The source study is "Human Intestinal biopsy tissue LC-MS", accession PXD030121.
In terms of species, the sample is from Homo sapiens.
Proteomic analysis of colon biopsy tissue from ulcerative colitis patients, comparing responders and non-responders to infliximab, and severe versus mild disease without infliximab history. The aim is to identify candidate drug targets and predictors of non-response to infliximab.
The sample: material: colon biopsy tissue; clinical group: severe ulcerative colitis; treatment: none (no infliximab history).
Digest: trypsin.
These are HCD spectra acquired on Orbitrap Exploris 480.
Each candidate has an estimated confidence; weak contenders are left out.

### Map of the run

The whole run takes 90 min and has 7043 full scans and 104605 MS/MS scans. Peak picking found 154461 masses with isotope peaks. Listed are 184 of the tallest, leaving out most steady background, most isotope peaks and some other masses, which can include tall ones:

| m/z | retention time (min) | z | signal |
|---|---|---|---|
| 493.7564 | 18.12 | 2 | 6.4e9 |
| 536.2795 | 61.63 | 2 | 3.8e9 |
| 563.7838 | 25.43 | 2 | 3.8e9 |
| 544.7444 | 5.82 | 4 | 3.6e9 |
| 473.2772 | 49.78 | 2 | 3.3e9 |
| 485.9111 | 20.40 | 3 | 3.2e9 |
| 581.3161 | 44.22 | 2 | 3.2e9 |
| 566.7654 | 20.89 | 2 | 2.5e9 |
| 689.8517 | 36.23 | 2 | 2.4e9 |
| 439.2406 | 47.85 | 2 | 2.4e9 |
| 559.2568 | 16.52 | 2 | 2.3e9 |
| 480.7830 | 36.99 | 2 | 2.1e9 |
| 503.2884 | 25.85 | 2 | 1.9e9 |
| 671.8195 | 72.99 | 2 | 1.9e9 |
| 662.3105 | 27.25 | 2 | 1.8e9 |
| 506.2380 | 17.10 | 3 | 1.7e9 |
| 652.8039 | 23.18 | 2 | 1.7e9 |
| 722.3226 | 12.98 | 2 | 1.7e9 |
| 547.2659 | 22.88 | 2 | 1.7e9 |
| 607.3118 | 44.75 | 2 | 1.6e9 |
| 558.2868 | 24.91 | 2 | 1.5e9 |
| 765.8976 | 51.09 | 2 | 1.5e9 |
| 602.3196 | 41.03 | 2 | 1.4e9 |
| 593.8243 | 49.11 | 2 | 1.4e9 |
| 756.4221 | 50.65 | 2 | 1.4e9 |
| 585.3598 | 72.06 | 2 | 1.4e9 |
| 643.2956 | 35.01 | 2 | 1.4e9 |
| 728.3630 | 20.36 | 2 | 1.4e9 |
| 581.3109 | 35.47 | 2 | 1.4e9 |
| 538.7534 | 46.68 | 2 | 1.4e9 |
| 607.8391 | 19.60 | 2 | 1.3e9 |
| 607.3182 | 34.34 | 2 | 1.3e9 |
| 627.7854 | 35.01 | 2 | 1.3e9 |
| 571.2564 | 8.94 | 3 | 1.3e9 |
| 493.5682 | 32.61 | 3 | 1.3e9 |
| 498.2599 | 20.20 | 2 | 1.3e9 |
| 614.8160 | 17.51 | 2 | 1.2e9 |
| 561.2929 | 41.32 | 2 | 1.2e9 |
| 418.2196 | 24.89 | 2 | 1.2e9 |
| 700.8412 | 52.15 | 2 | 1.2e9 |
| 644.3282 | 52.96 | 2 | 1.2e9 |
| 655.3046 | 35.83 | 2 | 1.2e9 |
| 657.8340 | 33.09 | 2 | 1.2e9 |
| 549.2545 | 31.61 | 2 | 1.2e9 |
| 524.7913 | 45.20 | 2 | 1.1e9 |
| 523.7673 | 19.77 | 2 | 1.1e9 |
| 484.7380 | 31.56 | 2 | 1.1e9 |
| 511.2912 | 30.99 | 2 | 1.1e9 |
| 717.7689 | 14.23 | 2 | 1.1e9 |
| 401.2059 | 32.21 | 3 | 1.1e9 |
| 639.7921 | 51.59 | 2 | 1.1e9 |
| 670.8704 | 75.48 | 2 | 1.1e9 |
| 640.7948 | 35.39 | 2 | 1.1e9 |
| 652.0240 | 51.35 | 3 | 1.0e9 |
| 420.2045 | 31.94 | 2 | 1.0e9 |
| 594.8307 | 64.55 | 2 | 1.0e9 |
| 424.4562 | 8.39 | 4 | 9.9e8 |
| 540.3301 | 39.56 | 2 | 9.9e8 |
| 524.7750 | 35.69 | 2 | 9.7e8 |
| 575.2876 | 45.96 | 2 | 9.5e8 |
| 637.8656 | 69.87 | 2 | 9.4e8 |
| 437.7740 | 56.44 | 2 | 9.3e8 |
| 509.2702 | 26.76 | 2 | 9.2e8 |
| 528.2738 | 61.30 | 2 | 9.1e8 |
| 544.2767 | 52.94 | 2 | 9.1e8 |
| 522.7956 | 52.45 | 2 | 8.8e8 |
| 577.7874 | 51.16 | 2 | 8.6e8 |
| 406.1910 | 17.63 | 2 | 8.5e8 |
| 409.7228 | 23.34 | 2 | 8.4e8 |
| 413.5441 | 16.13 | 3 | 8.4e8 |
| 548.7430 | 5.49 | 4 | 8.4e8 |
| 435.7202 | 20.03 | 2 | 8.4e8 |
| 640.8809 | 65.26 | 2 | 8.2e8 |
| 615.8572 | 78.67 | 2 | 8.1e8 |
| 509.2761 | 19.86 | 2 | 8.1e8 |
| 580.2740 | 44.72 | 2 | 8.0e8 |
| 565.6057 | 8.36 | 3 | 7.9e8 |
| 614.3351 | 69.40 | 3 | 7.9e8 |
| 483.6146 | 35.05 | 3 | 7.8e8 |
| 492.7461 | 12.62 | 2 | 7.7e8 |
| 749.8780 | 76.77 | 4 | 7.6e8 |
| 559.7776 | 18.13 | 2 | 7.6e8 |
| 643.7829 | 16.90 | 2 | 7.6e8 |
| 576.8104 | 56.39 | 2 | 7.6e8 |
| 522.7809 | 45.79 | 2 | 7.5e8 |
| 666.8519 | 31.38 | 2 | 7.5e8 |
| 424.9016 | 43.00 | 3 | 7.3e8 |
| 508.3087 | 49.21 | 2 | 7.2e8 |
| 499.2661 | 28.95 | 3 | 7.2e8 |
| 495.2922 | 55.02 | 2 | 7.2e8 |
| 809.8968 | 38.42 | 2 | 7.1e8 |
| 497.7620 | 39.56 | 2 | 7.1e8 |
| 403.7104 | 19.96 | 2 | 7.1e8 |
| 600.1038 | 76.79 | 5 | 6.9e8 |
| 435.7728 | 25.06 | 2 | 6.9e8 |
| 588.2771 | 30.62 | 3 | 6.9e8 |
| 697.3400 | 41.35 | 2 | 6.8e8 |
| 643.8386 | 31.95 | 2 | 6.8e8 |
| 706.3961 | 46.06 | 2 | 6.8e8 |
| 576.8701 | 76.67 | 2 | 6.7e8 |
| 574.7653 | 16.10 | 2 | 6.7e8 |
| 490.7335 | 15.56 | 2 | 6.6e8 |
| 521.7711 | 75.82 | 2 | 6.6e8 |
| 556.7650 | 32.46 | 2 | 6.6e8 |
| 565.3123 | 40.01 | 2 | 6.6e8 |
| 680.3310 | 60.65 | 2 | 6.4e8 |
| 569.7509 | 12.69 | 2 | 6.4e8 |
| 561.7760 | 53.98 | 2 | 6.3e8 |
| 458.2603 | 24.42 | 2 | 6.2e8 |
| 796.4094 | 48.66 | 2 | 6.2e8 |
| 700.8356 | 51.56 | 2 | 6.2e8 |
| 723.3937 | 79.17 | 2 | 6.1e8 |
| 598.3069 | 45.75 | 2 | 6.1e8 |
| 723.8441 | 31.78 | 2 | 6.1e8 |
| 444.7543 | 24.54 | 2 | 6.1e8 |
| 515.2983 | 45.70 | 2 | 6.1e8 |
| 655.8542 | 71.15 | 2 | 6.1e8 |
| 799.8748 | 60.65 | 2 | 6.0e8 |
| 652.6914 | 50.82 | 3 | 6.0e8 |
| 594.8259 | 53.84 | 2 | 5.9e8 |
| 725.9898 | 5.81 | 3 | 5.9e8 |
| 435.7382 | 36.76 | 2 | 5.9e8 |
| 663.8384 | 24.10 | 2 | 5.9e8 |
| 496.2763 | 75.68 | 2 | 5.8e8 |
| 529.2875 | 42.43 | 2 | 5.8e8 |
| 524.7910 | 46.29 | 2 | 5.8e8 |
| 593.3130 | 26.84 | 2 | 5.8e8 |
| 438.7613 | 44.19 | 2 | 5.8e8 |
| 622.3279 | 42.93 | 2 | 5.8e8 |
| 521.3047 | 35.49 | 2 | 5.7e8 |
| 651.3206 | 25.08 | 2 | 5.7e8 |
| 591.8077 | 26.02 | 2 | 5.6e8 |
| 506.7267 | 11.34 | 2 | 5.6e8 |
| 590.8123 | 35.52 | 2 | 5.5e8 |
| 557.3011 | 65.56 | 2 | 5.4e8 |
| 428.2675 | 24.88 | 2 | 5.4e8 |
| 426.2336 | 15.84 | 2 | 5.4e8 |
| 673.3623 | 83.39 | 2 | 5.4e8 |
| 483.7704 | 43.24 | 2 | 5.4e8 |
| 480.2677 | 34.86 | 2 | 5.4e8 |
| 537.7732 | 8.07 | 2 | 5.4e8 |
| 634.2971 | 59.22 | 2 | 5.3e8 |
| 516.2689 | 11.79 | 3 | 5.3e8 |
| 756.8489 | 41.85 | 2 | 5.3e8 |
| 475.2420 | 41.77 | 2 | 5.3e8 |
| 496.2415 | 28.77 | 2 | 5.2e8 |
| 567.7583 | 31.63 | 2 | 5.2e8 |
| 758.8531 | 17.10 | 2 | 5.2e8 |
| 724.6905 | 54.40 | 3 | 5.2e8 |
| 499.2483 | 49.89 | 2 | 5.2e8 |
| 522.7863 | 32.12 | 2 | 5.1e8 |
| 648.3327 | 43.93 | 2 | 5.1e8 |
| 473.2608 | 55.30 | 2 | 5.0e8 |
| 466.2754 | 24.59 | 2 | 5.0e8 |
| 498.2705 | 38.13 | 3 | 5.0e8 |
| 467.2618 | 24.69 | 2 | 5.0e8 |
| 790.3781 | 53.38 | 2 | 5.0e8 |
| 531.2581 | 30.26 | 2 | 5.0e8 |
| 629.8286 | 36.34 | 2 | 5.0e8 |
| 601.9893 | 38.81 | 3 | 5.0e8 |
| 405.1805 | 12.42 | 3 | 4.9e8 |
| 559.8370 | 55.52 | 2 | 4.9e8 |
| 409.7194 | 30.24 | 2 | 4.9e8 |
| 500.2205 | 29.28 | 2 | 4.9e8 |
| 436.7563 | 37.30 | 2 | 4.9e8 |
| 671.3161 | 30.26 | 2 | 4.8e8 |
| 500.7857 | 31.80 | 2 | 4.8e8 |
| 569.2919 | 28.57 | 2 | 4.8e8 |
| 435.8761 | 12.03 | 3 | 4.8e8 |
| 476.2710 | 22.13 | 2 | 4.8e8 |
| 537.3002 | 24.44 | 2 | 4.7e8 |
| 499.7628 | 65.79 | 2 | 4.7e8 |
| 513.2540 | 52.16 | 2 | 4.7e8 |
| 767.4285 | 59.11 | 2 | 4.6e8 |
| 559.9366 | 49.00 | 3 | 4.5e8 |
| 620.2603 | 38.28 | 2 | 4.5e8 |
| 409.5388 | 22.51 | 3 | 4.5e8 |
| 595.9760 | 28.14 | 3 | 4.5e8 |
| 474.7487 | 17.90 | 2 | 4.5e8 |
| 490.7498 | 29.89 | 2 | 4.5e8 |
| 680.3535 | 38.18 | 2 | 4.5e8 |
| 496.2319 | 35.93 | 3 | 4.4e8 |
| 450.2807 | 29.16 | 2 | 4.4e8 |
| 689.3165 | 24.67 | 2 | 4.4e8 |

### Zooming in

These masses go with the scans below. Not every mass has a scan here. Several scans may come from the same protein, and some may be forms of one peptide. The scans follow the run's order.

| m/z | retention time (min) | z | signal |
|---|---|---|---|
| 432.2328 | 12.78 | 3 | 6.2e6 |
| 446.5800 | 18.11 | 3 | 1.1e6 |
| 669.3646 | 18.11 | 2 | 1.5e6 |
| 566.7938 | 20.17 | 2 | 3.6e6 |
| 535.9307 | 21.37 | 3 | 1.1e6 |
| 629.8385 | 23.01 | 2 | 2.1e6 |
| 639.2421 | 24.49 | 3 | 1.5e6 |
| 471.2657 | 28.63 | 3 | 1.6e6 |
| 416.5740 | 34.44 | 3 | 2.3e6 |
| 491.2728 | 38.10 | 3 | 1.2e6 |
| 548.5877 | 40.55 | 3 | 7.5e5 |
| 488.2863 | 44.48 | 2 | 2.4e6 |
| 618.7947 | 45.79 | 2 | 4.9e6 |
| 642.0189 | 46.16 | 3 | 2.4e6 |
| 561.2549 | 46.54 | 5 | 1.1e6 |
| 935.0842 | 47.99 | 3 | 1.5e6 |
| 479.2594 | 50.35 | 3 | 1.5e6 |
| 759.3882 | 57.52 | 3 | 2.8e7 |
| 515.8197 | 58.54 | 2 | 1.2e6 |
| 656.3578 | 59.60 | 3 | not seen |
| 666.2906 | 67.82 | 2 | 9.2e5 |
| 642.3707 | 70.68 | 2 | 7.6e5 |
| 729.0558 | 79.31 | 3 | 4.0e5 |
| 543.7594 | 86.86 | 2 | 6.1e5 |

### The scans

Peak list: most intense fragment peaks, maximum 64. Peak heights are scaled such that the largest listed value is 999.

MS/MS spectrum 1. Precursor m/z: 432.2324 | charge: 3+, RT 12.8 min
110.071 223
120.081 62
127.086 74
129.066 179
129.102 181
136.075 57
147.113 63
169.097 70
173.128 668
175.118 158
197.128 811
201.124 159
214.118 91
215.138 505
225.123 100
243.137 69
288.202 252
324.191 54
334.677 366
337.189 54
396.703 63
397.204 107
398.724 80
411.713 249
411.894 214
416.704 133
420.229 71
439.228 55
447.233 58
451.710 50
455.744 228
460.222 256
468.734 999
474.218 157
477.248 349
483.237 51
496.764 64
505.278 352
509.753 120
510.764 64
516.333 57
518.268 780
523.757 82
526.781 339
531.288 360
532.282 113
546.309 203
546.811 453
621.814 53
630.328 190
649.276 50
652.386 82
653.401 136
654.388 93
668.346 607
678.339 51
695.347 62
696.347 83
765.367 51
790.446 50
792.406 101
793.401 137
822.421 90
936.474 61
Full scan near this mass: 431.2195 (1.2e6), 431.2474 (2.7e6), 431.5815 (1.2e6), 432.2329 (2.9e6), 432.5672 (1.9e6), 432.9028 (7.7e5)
Annotated peaks:
ion	m/z
y1	175.12
y2	288.20
y4	531.29
y5	668.35
y5^2+	334.68
y6^2+	420.23
y7^2+	477.25
y8^2+	526.78
b2	243.14
y6-NH3	822.42
y6-NH3^2+	411.71
y7-NH3	936.47
y7-NH3^2+	468.73
y8-NH3^2+	518.27
b2-H2O	225.12
b3-H2O	324.19
a2	215.14
int. VN	214.12
imm H	110.07
ID: EIVNK[Carbamyl]HNELR
Estimated probability: 90%
Protein: Cysteine-rich secretory protein 3 (CRISP3, P54108) (or a close relative)

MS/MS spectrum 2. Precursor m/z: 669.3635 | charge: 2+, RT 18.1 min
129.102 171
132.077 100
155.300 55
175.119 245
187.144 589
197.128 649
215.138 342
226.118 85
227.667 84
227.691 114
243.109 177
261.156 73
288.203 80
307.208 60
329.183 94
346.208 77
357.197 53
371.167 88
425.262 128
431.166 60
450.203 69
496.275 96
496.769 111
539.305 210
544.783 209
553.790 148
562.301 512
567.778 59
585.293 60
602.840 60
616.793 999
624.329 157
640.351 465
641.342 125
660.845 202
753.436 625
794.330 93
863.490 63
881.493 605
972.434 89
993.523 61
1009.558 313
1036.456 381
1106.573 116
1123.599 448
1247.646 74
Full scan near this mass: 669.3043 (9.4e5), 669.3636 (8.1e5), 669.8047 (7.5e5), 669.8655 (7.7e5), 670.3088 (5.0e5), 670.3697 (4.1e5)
Annotated peaks:
ion	m/z
y1	175.12
y2	288.20
y3	425.26
y4	539.31
y5	640.35
y6	753.44
y7	881.49
y8	1009.56
y9	1123.60
y9^2+	562.30
b2	215.14
b3	329.18
b5	585.29
y7-H2O	863.49
y8-H2O^2+	496.28
y8-NH3^2+	496.77
y9-NH3	1106.57
y9-NH3^2+	553.79
b2-H2O	197.13
a2	187.14
int. NQ	243.11
int. NQQ	371.17
ID: TLNQQLTNHIR
Estimated probability: 99%
Protein: Dynamin-2 (DNM2, P50570)

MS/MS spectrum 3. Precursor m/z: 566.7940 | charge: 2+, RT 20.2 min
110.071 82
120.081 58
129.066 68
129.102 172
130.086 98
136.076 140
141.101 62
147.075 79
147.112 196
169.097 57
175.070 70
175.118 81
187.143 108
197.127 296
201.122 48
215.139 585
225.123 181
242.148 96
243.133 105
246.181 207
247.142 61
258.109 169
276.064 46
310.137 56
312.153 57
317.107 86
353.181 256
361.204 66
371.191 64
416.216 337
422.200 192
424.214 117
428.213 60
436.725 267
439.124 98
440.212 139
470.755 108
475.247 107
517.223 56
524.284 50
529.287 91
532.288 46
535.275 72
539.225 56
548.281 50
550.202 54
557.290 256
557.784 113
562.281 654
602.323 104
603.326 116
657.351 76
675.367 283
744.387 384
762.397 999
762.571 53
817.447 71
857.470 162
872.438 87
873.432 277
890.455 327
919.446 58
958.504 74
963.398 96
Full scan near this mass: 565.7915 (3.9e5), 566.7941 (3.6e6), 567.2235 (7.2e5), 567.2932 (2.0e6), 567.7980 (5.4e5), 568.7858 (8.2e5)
Annotated peaks:
ion	m/z
y1	147.11
y2	246.18
y3	361.20
y4	475.25
y5	562.28
y6	675.37
y7	762.40
y8	890.46
b2	243.13
b3	371.19
y1-H2O	129.10
y1-NH3	130.09
y6-H2O	657.35
y7-H2O	744.39
y8-H2O	872.44
y8-NH3	873.43
y8-H2O^2+	436.73
b2-H2O	225.12
b3-H2O	353.18
b4-H2O	440.21
a2	215.14
precursor-H2O^2+	557.78
int. SL	201.12
int. LQ	242.15
int. SND	317.11
ID: ELQSLSNDVK
Estimated probability: 99%
Protein: Multimerin-2 (MMRN2, Q9H8L6)

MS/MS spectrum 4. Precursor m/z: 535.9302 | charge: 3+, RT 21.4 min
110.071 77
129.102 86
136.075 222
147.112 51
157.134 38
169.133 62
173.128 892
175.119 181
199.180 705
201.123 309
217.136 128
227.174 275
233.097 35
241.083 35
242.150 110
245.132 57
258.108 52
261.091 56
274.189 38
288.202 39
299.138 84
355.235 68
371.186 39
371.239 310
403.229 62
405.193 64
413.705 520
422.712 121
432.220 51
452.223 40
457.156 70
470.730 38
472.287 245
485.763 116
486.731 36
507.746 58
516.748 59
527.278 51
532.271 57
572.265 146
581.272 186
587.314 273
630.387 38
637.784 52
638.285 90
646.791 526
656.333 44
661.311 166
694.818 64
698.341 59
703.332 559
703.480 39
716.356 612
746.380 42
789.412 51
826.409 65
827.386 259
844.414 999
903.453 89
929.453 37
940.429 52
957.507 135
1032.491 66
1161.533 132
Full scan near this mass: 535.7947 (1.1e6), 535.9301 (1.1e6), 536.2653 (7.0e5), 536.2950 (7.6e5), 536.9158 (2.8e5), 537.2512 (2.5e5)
Annotated peaks:
ion	m/z
y1	175.12
y3	403.23
y4	532.27
y5	661.31
y6	789.41
y7	903.45
y7^2+	452.22
y8	1032.49
y8^2+	516.75
y9	1161.53
y9^2+	581.27
y10^2+	646.79
b2	201.12
b6	703.33
y8-H2O^2+	507.75
y9-H2O^2+	572.27
y10-H2O^2+	637.78
y10-NH3^2+	638.29
y11-NH3^2+	694.82
a2	173.13
ID: SLIMEENKEEVER
Estimated probability: 99%
Protein: Multimerin-2 (MMRN2, Q9H8L6)
Likely co-fragmented peptide: LLQEDTPVR, 2+, precursor 535.80. Ions: b2 227.17, b3 355.24, y3 371.24, y4 472.29, y5 587.31, y6 716.36, y7 844.41

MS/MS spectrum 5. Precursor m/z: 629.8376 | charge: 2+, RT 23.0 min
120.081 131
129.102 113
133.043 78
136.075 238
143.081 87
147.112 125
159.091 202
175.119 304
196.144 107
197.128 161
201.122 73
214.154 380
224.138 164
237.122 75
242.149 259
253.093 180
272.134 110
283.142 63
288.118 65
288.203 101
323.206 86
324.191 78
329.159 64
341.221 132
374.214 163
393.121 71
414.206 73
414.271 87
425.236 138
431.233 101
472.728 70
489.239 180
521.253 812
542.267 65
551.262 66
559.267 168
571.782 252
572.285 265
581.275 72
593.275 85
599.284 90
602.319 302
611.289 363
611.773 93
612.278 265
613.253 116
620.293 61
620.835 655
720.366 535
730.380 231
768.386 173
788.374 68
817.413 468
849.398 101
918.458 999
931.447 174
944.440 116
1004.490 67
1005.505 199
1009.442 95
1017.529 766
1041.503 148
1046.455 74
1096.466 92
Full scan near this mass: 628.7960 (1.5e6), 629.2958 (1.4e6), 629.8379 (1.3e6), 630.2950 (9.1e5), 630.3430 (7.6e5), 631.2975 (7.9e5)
Annotated peaks:
ion	m/z
y1	175.12
y3	374.21
y4	489.24
y5	602.32
y6	730.38
y7	817.41
y8	918.46
y9	1017.53
b2	242.15
b3	341.22
b2-H2O	224.14
b3-H2O	323.21
b3-NH3	324.19
b4-NH3	425.24
a2	214.15
precursor-H2O^2+	620.84
int. VT	201.12
ID: QLVTSQIDAQR
Estimated probability: 99%
Protein: THO complex subunit 4 (ALYREF, Q86V81)

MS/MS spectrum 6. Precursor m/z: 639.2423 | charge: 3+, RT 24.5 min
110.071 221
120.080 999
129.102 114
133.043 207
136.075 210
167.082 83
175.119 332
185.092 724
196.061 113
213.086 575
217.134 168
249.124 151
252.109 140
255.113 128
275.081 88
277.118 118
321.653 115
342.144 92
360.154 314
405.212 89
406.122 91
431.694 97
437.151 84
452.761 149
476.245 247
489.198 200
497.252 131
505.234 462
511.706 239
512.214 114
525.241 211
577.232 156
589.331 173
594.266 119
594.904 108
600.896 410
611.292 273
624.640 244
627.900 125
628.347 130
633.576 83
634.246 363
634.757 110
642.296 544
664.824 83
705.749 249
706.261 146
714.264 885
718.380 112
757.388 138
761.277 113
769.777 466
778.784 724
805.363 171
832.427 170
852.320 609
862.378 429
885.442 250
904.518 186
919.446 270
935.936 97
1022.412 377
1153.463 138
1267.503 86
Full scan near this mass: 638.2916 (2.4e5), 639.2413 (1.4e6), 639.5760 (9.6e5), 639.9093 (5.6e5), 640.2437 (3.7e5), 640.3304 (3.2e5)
Annotated peaks:
ion	m/z
y1	175.12
y4	505.23
y5	642.30
y5^2+	321.65
y6	805.36
y7	862.38
y7^2+	431.69
y8	1022.41
y8^2+	511.71
y9	1153.46
y9^2+	577.23
y10	1267.50
y10^2+	634.25
y11^2+	714.26
y12^2+	778.78
y13^2+	852.32
b2	213.09
b3	360.15
b4	489.20
b11^2+	706.26
y11-NH3^2+	705.75
y12-H2O^2+	769.78
b3-H2O	342.14
a2	185.09
precursor-NH3^3+	633.58
int. FE-CO	249.12
int. C[Carbamidomethyl]N	275.08
int. FE	277.12
int. C[Carbamidomethyl]NM	406.12
int. FEC[Carbamidomethyl]	437.15
imm H	110.07
imm F	120.08
imm C(cam)	133.04
imm Y	136.08
ID: DPFEC[Carbamidomethyl]NMC[Carbamidomethyl]GYHSQDR
Estimated probability: 99%
Protein: DNA-binding protein Ikaros (IKZF1, Q13422)
Likely co-fragmented peptide: KATQQAEQLSNELATER, 3+, precursor 639.66. Ions: y3 405.21, y4 476.25, y5 589.33, b7 757.39, b8 885.44, y8 919.45

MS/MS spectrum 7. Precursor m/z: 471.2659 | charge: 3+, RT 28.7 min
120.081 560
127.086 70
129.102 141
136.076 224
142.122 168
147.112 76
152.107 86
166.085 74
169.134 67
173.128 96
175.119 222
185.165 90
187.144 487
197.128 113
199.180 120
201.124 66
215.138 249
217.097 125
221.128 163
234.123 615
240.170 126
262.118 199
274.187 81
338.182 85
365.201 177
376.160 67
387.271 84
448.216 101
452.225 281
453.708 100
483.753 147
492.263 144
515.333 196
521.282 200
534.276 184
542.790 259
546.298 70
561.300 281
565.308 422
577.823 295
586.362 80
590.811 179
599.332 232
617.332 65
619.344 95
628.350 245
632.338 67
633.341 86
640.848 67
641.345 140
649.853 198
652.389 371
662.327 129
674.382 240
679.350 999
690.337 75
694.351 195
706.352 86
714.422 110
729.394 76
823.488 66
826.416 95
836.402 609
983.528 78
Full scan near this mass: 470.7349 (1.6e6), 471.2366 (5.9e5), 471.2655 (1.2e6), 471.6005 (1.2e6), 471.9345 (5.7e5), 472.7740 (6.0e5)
Annotated peaks:
ion	m/z
y1	175.12
y2	274.19
y3	387.27
y4	515.33
y5	652.39
y6	823.49
y7	983.53
y7^2+	492.26
y8^2+	542.79
y9^2+	599.33
y10^2+	649.85
b2	215.14
b10^2+	619.34
y7-NH3^2+	483.75
y8-NH3^2+	534.28
y9-NH3^2+	590.81
y10-H2O^2+	640.85
y10-NH3^2+	641.35
b2-H2O	197.13
b9-NH3^2+	561.30
a2	187.14
ID: LTLTC[Carbamidomethyl]K[Carbamyl]HQLVR
Estimated probability: 90%
Protein: Cysteine-rich secretory protein 3 (CRISP3, P54108)

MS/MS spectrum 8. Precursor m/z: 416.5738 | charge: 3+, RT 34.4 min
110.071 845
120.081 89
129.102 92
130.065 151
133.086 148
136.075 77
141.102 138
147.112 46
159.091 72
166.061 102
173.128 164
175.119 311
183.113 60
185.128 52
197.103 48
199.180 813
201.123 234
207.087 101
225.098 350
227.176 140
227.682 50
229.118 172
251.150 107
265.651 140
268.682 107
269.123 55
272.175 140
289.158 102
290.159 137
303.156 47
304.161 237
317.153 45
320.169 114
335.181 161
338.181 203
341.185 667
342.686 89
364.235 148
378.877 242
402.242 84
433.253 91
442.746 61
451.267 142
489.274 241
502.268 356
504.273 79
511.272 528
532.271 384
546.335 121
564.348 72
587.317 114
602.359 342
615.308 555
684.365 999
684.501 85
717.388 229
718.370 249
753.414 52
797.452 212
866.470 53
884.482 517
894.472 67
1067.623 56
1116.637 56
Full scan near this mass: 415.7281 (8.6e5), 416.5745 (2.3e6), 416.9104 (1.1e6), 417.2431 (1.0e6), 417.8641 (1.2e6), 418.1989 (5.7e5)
Annotated peaks:
ion	m/z
y1	175.12
y2	304.16
y4	504.27
y5	587.32
y6	684.37
y6^2+	342.69
y7	797.45
y8	884.48
y8^2+	442.75
y9^2+	511.27
y9^3+	341.19
y10^3+	378.88
b2	227.18
b3	364.24
b4	451.27
b5	564.35
y8-H2O	866.47
y9-H2O^2+	502.27
b4-H2O	433.25
b5-H2O	546.34
a2	199.18
int. SL-CO	173.13
int. SL-H2O	183.11
int. HS-CO	197.10
int. SL	201.12
int. HS-H2O	207.09
int. HS	225.10
int. IH	251.15
int. IHS-H2O	320.17
int. IHS	338.18
imm H	110.07
ID: LIHSLPT[Dehydrated]SLER
Estimated probability: 85%
Competing matches: anything else - 15%
Protein: N-formyl peptide receptor 2 (FPR2, P25090)

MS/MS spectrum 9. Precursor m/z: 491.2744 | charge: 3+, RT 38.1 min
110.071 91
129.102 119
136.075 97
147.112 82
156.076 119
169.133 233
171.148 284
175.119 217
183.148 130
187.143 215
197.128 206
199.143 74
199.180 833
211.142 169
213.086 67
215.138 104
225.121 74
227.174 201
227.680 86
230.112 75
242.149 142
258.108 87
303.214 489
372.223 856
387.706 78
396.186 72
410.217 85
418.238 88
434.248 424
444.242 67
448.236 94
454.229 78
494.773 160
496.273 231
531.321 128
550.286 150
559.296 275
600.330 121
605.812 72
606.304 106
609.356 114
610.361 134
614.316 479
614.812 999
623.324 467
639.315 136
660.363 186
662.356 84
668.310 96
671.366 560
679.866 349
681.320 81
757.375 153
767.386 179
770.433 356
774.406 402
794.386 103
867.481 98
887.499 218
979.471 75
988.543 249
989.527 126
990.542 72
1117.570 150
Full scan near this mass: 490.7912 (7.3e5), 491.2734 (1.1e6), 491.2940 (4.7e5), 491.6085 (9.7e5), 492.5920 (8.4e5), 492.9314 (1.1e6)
Annotated peaks:
ion	m/z
y1	175.12
y2	303.21
y3	418.24
y4	531.32
y5	660.36
y6	774.41
y6^2+	387.71
y7	887.50
y7^2+	444.24
y8	988.54
y8^2+	494.77
y9	1117.57
y9^2+	559.30
y10^2+	623.32
y11^2+	679.87
b2	227.17
y6-NH3	757.38
y9-H2O^2+	550.29
y10-H2O^2+	614.32
y10-NH3^2+	614.81
a2	199.18
int. TL-CO	187.14
int. TL-H2O	197.13
int. TL	215.14
int. QE-CO	230.11
int. LQ	242.15
int. QE	258.11
ID: ILQETLNELDKR
Estimated probability: 99%
Protein: Signal transducer and activator of transcription 2 (STAT2, P52630)
Likely co-fragmented peptide: LPVALDPGAK, 2+, precursor 490.79. Ions: y1 147.11, b2 211.14, y4 372.22, y6 600.33, b6 609.36, y7 671.37, y8 770.43

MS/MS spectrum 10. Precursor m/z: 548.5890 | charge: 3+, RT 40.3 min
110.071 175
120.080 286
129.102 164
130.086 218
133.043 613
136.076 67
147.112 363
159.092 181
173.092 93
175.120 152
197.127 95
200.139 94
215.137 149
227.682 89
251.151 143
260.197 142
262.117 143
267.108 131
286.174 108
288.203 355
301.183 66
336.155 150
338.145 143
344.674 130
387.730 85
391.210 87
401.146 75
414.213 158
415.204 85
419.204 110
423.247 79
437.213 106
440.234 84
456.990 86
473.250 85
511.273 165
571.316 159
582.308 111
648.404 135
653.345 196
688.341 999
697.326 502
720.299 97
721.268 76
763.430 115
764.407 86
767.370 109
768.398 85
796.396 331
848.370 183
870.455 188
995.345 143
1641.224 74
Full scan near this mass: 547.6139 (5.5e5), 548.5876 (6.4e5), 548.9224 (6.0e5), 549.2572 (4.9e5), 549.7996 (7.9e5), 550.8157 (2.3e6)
Annotated peaks:
ion	m/z
y1	175.12
y2	288.20
y6	688.34
y6^2+	344.67
y7	848.37
b2	251.15
b3	414.21
b4	511.27
b6	697.33
b7	796.40
a7	768.40
int. PGMD	401.15
imm H	110.07
imm C(cam)	133.04
imm Y	136.08
ID: HLYPGEVC[Carbamidomethyl]PGMDIR
Estimated probability: 90%
Protein: Insulin receptor (INSR, P06213)

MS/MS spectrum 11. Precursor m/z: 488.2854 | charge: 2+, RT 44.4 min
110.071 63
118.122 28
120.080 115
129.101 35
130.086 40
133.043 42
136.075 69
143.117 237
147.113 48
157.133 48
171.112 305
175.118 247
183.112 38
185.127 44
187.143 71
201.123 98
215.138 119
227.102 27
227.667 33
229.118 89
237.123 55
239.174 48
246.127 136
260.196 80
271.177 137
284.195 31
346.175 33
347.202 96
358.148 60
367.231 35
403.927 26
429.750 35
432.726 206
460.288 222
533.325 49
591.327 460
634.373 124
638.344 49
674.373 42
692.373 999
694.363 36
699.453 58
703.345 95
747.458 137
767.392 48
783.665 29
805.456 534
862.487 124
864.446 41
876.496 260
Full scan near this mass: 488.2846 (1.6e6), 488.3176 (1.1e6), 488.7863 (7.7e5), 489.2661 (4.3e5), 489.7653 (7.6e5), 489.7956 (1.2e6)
Annotated peaks:
ion	m/z
y1	175.12
y3	347.20
y4	460.29
y5	591.33
y6	692.37
y7	805.46
y8	876.50
b2	171.11
b3	284.20
b4-H2O	367.23
a2	143.12
int. AI-CO	157.13
int. AI	185.13
int. IT-CO	187.14
int. IT	215.14
ID: VAITMLTAR
Estimated probability: 99%
Protein: N-formyl peptide receptor 2 (FPR2, P25090)
Likely co-fragmented peptide: IDITLSSVK, 2+, precursor 488.29. Ions: y1 147.11, b2 229.12, y5 533.33, y6 634.37, y7 747.46, y8 862.49

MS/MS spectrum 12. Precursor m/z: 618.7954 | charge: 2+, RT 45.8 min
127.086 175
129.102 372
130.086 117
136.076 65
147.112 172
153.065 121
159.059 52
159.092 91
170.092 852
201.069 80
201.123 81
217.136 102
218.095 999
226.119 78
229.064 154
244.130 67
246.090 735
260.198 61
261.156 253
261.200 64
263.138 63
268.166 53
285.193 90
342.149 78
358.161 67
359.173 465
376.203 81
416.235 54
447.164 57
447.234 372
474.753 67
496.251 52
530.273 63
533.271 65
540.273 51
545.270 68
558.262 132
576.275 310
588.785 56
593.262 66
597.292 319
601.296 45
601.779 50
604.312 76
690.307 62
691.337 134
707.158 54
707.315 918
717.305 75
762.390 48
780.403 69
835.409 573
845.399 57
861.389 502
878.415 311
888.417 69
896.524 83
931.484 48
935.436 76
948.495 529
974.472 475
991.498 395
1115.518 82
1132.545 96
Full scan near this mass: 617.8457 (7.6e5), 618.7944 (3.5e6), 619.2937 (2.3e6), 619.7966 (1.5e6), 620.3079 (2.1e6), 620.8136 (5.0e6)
Annotated peaks:
ion	m/z
y1	147.11
y2	261.16
y3	447.23
y4	576.28
y5	707.32
y6	878.42
y7	991.50
y7^2+	496.25
b2	246.09
b3	359.17
b4	530.27
y1-H2O	129.10
y1-NH3	130.09
y2-NH3	244.13
y4-H2O	558.26
y6-NH3	861.39
y7-NH3	974.47
b2-NH3	229.06
b3-NH3	342.15
a2	218.10
int. LK[Carbamyl]	285.19
int. LK[Carbamyl]ME	545.27
imm W	159.09
ID: NMLK[Carbamyl]MEWNK
Estimated probability: 90%
Protein: Cysteine-rich secretory protein 3 (CRISP3, P54108)

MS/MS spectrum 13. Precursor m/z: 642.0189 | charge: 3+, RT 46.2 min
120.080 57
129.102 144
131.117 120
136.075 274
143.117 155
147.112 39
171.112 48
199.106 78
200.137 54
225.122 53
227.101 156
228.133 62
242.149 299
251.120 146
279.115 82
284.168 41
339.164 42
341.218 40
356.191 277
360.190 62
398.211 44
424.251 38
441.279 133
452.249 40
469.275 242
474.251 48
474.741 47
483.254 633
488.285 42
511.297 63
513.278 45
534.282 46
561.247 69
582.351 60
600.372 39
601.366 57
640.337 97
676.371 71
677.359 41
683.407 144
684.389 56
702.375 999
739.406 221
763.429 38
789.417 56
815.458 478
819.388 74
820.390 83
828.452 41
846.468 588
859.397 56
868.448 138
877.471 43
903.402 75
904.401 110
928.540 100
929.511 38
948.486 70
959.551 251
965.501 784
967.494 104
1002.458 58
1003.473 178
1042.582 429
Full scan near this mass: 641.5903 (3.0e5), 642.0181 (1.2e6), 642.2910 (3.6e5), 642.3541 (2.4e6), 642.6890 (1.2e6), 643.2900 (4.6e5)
Annotated peaks:
ion	m/z
y1	147.11
y2	284.17
y3	398.21
y4	511.30
y5	640.34
y6	739.41
y7	868.45
y8	965.50
y8^2+	483.25
y15^2+	877.47
b2	171.11
b7	683.41
b8	846.47
b9	959.55
y1-H2O	129.10
y8-H2O^2+	474.25
y8-NH3^2+	474.74
b5-H2O	469.28
b8-H2O	828.45
a2	143.12
int. PE-CO	199.11
int. LN-CO	200.14
int. PE	227.10
int. LN	228.13
int. PVY	360.19
int. KPVY	488.29
imm Y	136.08
ID: GISTKPVYIPEVELNHK
Estimated probability: 99%
Protein: E3 ubiquitin/ISG15 ligase TRIM25 (TRIM25, Q14258)

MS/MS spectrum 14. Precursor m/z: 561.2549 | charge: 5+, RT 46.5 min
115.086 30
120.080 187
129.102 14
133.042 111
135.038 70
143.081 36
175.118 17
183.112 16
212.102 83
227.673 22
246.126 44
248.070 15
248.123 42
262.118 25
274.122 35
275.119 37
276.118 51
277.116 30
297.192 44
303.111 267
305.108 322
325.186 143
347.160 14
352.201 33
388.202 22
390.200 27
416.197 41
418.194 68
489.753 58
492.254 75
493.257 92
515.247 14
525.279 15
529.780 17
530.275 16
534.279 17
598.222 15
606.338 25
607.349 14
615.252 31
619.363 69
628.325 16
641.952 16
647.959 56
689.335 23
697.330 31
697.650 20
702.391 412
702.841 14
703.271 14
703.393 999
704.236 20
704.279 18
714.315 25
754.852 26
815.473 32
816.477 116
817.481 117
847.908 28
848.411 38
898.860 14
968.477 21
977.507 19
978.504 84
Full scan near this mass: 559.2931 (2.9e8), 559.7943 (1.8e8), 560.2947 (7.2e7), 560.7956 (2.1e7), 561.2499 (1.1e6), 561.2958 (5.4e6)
Annotated peaks:
ion	m/z
y11^2+	689.34
y12^2+	754.85
y14^2+	847.91
y16^3+	647.96
b5	615.25
b6	714.32
y1-H2O	129.10
b5-NH3	598.22
a3	416.20
imm F	120.08
imm C(cam)	133.04
y14^2+ M+1	848.41
ID: WQEGNVFSC[Carbamidomethyl]SVMHEALHNHYTQK
Estimated probability: 90%
Protein: Immunoglobulin heavy constant gamma 4 (IGHG4, P01861)

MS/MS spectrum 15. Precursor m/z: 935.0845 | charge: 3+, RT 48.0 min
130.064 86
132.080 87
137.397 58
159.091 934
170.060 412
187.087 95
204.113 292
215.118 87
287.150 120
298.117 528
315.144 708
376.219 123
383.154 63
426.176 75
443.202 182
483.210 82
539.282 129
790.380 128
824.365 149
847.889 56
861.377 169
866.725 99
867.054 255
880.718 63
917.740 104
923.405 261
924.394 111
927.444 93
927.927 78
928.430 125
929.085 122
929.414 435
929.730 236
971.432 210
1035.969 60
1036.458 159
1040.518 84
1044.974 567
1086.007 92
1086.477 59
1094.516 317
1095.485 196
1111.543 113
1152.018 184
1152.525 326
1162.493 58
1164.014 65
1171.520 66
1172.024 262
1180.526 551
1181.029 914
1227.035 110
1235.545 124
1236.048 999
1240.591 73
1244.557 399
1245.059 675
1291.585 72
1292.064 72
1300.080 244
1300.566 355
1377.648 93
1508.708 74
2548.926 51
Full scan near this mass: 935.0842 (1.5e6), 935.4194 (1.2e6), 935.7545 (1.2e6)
Annotated peaks:
ion	m/z
y3	376.22
y4	539.28
y6	790.38
y7	927.44
y8	1040.52
y9	1111.54
y10	1240.59
y11	1377.65
y12	1508.71
y15^2+	927.93
y16^2+	971.43
y17^2+	1044.97
y18^2+	1094.52
y19^2+	1152.02
y20^2+	1180.53
y21^2+	1245.06
b2	315.14
y17-H2O^2+	1035.97
y17-NH3^2+	1036.46
y18-NH3^2+	1086.01
y20-H2O^2+	1171.52
y20-NH3^2+	1172.02
y21-H2O^2+	1236.05
y22-H2O^2+	1300.08
y22-NH3^2+	1300.57
b2-NH3	298.12
b3-H2O	426.18
a2	287.15
precursor-H2O^3+	929.09
precursor-NH3^3+	929.41
imm W	159.09
y15^2+ M+1	928.43
y19^2+ M+1	1152.53
y20^2+ M+1	1181.03
ID: WQEGN[Deamidated]VFSC[Carbamidomethyl]SVMHEALHNHYTQK
Estimated probability: 95%
Protein: Immunoglobulin heavy constant gamma 4 (IGHG4, P01861)

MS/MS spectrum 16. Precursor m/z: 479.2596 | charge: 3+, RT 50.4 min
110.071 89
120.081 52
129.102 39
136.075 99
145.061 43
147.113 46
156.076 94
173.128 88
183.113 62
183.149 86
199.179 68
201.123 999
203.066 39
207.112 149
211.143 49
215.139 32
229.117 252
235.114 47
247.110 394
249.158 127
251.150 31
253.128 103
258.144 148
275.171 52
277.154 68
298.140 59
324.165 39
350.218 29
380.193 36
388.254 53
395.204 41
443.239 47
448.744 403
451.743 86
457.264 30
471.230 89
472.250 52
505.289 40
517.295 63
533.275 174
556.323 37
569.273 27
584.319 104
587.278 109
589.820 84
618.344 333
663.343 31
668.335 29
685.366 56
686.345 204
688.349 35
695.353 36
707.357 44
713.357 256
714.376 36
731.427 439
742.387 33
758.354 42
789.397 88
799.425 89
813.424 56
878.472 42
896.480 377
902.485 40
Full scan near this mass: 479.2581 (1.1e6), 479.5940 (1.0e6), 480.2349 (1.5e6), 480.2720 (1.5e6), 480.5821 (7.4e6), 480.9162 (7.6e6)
Annotated peaks:
ion	m/z
y1	156.08
y2	253.13
y3	324.17
y6	688.35
y7	789.40
y7^2+	395.20
y8	902.49
y8^2+	451.74
y9^2+	533.28
y10^2+	589.82
b2	145.06
b3	258.14
imm H	110.07
imm Y	136.08
ID: SGLIYLTNHIAPH
Estimated probability: 99%
Protein: DNA-binding protein Ikaros (IKZF1, Q13422)

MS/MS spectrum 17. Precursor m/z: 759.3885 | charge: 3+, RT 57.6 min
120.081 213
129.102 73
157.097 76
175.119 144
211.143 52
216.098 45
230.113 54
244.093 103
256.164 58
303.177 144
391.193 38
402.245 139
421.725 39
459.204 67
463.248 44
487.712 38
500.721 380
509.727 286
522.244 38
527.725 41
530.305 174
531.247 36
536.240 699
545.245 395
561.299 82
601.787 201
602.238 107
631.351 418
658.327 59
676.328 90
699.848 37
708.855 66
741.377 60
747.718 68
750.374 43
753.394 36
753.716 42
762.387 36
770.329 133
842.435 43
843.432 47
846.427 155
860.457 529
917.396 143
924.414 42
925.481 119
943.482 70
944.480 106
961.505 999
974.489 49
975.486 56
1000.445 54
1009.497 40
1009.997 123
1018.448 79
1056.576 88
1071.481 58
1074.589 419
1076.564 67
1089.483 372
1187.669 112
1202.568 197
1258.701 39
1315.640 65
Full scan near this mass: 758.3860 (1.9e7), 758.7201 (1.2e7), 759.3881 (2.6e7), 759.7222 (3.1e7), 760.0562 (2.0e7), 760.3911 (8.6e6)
Annotated peaks:
ion	m/z
y1	175.12
y2	303.18
y3	402.25
y4	530.31
y5	631.35
y7	860.46
y8	961.51
y9	1074.59
y10	1187.67
y11	1258.70
b2	244.09
b5	602.24
b7	770.33
b8	917.40
b8^2+	459.20
b9	1018.45
b9^2+	509.73
b10	1089.48
b10^2+	545.25
b11	1202.57
b11^2+	601.79
b12	1315.64
b12^2+	658.33
b13^2+	708.86
y7-NH3	843.43
y7-H2O^2+	421.73
y8-NH3	944.48
y9-H2O	1056.58
b9-H2O	1000.45
b9-H2O^2+	500.72
b10-H2O	1071.48
b10-H2O^2+	536.24
b13-H2O^2+	699.85
b14-H2O^2+	750.37
a2	216.10
precursor-NH3^3+	753.72
int. TQ	230.11
imm F	120.08
ID: NEDKDPAFTALLTTQTQVQR
Estimated probability: 99%
Protein: Cysteine-rich secretory protein 3 (CRISP3, P54108)

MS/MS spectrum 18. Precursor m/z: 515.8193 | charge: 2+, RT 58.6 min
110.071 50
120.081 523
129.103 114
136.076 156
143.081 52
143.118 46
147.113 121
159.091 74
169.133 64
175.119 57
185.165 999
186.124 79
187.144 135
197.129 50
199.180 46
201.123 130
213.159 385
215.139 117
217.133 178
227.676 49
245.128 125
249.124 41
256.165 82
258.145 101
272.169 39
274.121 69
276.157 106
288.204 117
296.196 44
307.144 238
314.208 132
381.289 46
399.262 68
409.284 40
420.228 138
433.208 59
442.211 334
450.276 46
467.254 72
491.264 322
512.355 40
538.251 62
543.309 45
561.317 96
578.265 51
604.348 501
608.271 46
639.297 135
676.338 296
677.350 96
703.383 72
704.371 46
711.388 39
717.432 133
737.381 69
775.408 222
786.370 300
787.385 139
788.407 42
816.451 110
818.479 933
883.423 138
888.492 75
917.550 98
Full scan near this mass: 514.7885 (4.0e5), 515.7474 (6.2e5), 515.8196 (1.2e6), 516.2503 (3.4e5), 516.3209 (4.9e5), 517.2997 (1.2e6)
Annotated peaks:
ion	m/z
y1	147.11
y2	307.14
y3	420.23
y4	491.26
y5	604.35
y6	717.43
y7	818.48
y8	917.55
b2	213.16
b3	314.21
y1-H2O	129.10
y8-H2O^2+	450.28
b3-H2O	296.20
b4-H2O	409.28
a2	185.17
int. TL-CO	187.14
int. TL-H2O	197.13
int. VT	201.12
int. TL	215.14
int. LC[Carbamidomethyl]	274.12
int. TLLA	399.26
ID: LVTLLALC[Carbamidomethyl]K
Estimated probability: 99%
Protein: Multimerin-2 (MMRN2, Q9H8L6)

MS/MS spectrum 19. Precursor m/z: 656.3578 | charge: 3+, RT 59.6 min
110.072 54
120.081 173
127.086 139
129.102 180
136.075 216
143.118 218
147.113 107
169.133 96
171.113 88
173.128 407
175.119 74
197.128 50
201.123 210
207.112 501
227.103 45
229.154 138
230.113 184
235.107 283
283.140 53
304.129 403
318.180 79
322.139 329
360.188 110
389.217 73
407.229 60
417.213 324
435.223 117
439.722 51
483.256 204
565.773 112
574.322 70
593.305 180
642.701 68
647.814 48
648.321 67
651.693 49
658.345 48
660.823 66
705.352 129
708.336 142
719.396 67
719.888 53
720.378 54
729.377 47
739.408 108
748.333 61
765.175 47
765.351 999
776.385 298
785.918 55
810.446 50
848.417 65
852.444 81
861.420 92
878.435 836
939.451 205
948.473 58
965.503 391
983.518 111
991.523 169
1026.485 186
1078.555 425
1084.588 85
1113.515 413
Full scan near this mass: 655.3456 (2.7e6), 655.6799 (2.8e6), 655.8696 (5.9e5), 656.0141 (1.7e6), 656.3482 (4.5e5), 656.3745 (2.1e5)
Annotated peaks:
ion	m/z
y1	147.11
y6	739.41
y8	965.50
y8^2+	483.26
y12^2+	719.40
b2	171.11
y1-H2O	129.10
y8-NH3	948.47
b13-H2O^2+	719.89
b13-NH3^2+	720.38
a2	143.12
imm H	110.07
imm Y	136.08
ID: GISTK[Carbamyl]PVYIPEVELNHK
Estimated probability: 35%
Competing matches: anything else - 65%
Protein: E3 ubiquitin/ISG15 ligase TRIM25 (TRIM25, Q14258), if the peptide is right

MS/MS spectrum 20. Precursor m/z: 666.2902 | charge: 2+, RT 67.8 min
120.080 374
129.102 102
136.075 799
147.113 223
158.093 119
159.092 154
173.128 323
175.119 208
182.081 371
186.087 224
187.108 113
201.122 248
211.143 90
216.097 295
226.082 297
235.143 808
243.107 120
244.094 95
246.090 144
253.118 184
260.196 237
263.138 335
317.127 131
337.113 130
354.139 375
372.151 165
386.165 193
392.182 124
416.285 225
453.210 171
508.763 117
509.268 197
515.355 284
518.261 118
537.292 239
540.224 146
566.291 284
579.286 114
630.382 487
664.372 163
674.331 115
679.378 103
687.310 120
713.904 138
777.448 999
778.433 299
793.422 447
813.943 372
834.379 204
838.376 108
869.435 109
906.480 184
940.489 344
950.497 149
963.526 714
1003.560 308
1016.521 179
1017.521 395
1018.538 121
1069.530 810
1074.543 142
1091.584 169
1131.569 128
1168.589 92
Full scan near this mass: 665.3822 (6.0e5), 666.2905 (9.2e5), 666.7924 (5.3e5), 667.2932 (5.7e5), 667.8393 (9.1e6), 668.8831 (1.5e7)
Annotated peaks:
ion	m/z
y1	182.08
y2	253.12
b2	216.10
b6	687.31
b7	834.38
y7-NH3	838.38
imm F	120.08
imm Y	136.08
ID: SQC[Carbamidomethyl]TPLFMNAY
Estimated probability: 80%
Competing matches: anything else - 20%
Protein: Methylthioribulose-1-phosphate dehydratase (APIP, Q96GX9), if the peptide is right

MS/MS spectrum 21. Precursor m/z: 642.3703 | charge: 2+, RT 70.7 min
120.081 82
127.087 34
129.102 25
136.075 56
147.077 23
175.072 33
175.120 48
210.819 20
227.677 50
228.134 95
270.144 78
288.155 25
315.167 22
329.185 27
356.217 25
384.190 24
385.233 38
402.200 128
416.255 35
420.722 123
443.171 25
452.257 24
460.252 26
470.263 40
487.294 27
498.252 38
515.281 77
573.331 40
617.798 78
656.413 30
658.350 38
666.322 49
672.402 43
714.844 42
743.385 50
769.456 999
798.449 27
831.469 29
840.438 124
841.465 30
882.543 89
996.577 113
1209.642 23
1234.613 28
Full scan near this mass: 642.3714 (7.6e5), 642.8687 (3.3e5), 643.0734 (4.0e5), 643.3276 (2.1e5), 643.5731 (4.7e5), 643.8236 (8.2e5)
Annotated peaks:
ion	m/z
y1	175.12
y4	460.25
y5	573.33
y6	672.40
y7	769.46
y7^2+	385.23
y8	882.54
y9	996.58
b2	175.07
b3	288.16
b4	402.20
b5	515.28
b3-H2O	270.14
b4-H2O	384.19
b5-NH3	498.25
a2	147.08
int. LN	228.13
int. SLN	315.17
ID: SSLNLPVLEVGR
Estimated probability: 99%
Protein: B-cell lymphoma/leukemia 10 (BCL10, O95999)

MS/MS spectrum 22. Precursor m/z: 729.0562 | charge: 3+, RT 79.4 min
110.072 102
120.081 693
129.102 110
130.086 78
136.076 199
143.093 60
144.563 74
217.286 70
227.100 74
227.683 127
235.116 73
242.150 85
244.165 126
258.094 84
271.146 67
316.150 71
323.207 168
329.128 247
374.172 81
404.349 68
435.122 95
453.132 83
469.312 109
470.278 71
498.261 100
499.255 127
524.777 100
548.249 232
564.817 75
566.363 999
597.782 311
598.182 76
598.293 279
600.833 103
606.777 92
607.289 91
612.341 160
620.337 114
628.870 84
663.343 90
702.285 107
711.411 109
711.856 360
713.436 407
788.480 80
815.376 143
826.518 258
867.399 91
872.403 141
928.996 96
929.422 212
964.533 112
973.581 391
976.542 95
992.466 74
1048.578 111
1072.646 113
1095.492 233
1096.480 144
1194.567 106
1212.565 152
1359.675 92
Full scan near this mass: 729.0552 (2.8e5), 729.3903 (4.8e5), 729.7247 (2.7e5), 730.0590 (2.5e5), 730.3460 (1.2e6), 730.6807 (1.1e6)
Annotated peaks:
ion	m/z
y2	244.17
y4	469.31
y5	566.36
y6	713.44
y7	826.52
y8	973.58
y9	1072.65
y11^2+	628.87
y18^2+	964.53
b2	258.09
b3	329.13
b6	702.29
b7	815.38
b8	872.40
b9	929.42
b12	1212.57
y1-H2O	129.10
y1-NH3	130.09
b11-H2O	1095.49
b12-H2O	1194.57
int. PE	227.10
int. PPK	323.21
int. PEF	374.17
int. FPPK	470.28
imm F	120.08
ID: C[Carbamidomethyl]PAPEFLGGPSVFLFPPKPK
Estimated probability: 98%
Protein: Immunoglobulin heavy constant gamma 4 (IGHG4, P01861)

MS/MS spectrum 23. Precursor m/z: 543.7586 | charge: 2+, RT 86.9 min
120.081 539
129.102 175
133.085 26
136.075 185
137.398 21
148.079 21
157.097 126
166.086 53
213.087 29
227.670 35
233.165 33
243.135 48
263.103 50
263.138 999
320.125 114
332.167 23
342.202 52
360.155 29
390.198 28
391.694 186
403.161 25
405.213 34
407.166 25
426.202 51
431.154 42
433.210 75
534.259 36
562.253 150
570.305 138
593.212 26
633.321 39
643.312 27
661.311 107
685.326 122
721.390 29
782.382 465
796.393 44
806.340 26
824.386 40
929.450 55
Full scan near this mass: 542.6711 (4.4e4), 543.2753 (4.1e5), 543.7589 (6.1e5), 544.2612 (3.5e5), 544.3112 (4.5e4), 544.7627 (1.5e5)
Annotated peaks:
ion	m/z
y2	263.14
y3	426.20
b5	562.25
b6	661.31
b7	824.39
b6-H2O	643.31
a5	534.26
a6	633.32
a7	796.39
int. GV-CO	129.10
int. GV	157.10
int. FEGV	433.21
imm F	120.08
imm Y	136.08
ID: DIFEGVYFP
Estimated probability: 35%
Competing matches: anything else - 65%
Protein: Set1/Ash2 histone methyltransferase complex subunit ASH2 (ASH2L, Q9UBL3), if the peptide is right

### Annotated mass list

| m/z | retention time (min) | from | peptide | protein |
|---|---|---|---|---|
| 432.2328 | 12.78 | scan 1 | EIVNK[Carbamyl]HNELR | CRISP3 (or a close relative) |
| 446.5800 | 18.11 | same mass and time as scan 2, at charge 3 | TLNQQLTNHIR | DNM2 |
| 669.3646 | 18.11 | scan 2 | TLNQQLTNHIR | DNM2 |
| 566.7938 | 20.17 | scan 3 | ELQSLSNDVK | MMRN2 |
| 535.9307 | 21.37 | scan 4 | SLIMEENKEEVER | MMRN2 |
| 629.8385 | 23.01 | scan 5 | QLVTSQIDAQR | ALYREF |
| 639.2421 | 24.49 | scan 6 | DPFEC[Carbamidomethyl]NMC[Carbamidomethyl]GYHSQDR | IKZF1 |
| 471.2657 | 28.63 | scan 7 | LTLTC[Carbamidomethyl]K[Carbamyl]HQLVR | CRISP3 |
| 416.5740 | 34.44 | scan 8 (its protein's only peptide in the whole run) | LIHSLPT[Dehydrated]SLER | FPR2 (rests on one peptide) |
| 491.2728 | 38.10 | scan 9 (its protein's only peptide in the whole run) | ILQETLNELDKR | STAT2 (rests on one peptide) |
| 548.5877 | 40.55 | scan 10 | HLYPGEVC[Carbamidomethyl]PGMDIR | INSR |
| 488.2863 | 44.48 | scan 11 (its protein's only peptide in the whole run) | VAITMLTAR | FPR2 (rests on one peptide) |
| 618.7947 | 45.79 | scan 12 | NMLK[Carbamyl]MEWNK | CRISP3 |
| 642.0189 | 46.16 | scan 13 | GISTKPVYIPEVELNHK | TRIM25 |
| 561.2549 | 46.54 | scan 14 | WQEGNVFSC[Carbamidomethyl]SVMHEALHNHYTQK | IGHG4 |
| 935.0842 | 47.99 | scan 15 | WQEGN[Deamidated]VFSC[Carbamidomethyl]SVMHEALHNHYTQK | IGHG4 |
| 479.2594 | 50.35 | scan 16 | SGLIYLTNHIAPH | IKZF1 |
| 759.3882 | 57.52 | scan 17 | NEDKDPAFTALLTTQTQVQR | CRISP3 |
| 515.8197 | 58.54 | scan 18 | LVTLLALC[Carbamidomethyl]K | MMRN2 |
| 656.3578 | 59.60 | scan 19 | GISTK[Carbamyl]PVYIPEVELNHK (only a guess) | TRIM25, if the peptide is right |
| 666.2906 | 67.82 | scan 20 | SQC[Carbamidomethyl]TPLFMNAY (uncertain) | APIP, if the peptide is right |
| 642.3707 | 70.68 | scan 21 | SSLNLPVLEVGR | BCL10 |
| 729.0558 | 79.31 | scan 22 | C[Carbamidomethyl]PAPEFLGGPSVFLFPPKPK | IGHG4 |
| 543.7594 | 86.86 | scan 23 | DIFEGVYFP (only a guess) | ASH2L, if the peptide is right |

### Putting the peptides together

- Scans 1, 7, 12 and 17: 4 peptides of Cysteine-rich secretory protein 3 (CRISP3, P54108). These scans cover residues 21-50, 59-67 and 221-231 of its 245 residues. 1 of the peptides could also come from a close relative.
- Scans 3, 4 and 18: 3 peptides of Multimerin-2 (MMRN2, Q9H8L6). These scans cover residues 65-73, 454-466 and 700-709 of its 949 residues.
- Scans 6 and 16: 2 peptides of DNA-binding protein Ikaros (IKZF1, Q13422). These scans cover residues 409-421 and 488-502 of its 519 residues.
- Scans 8 and 11: 2 peptides of N-formyl peptide receptor 2 (FPR2, P25090). These scans cover residues 193-201 and 313-323 of its 351 residues.
- Scans 14, 15 and 22: 2 peptides of Immunoglobulin heavy constant gamma 4 (IGHG4, P01861). These scans cover residues 109-128 and 297-319 of its 396 residues.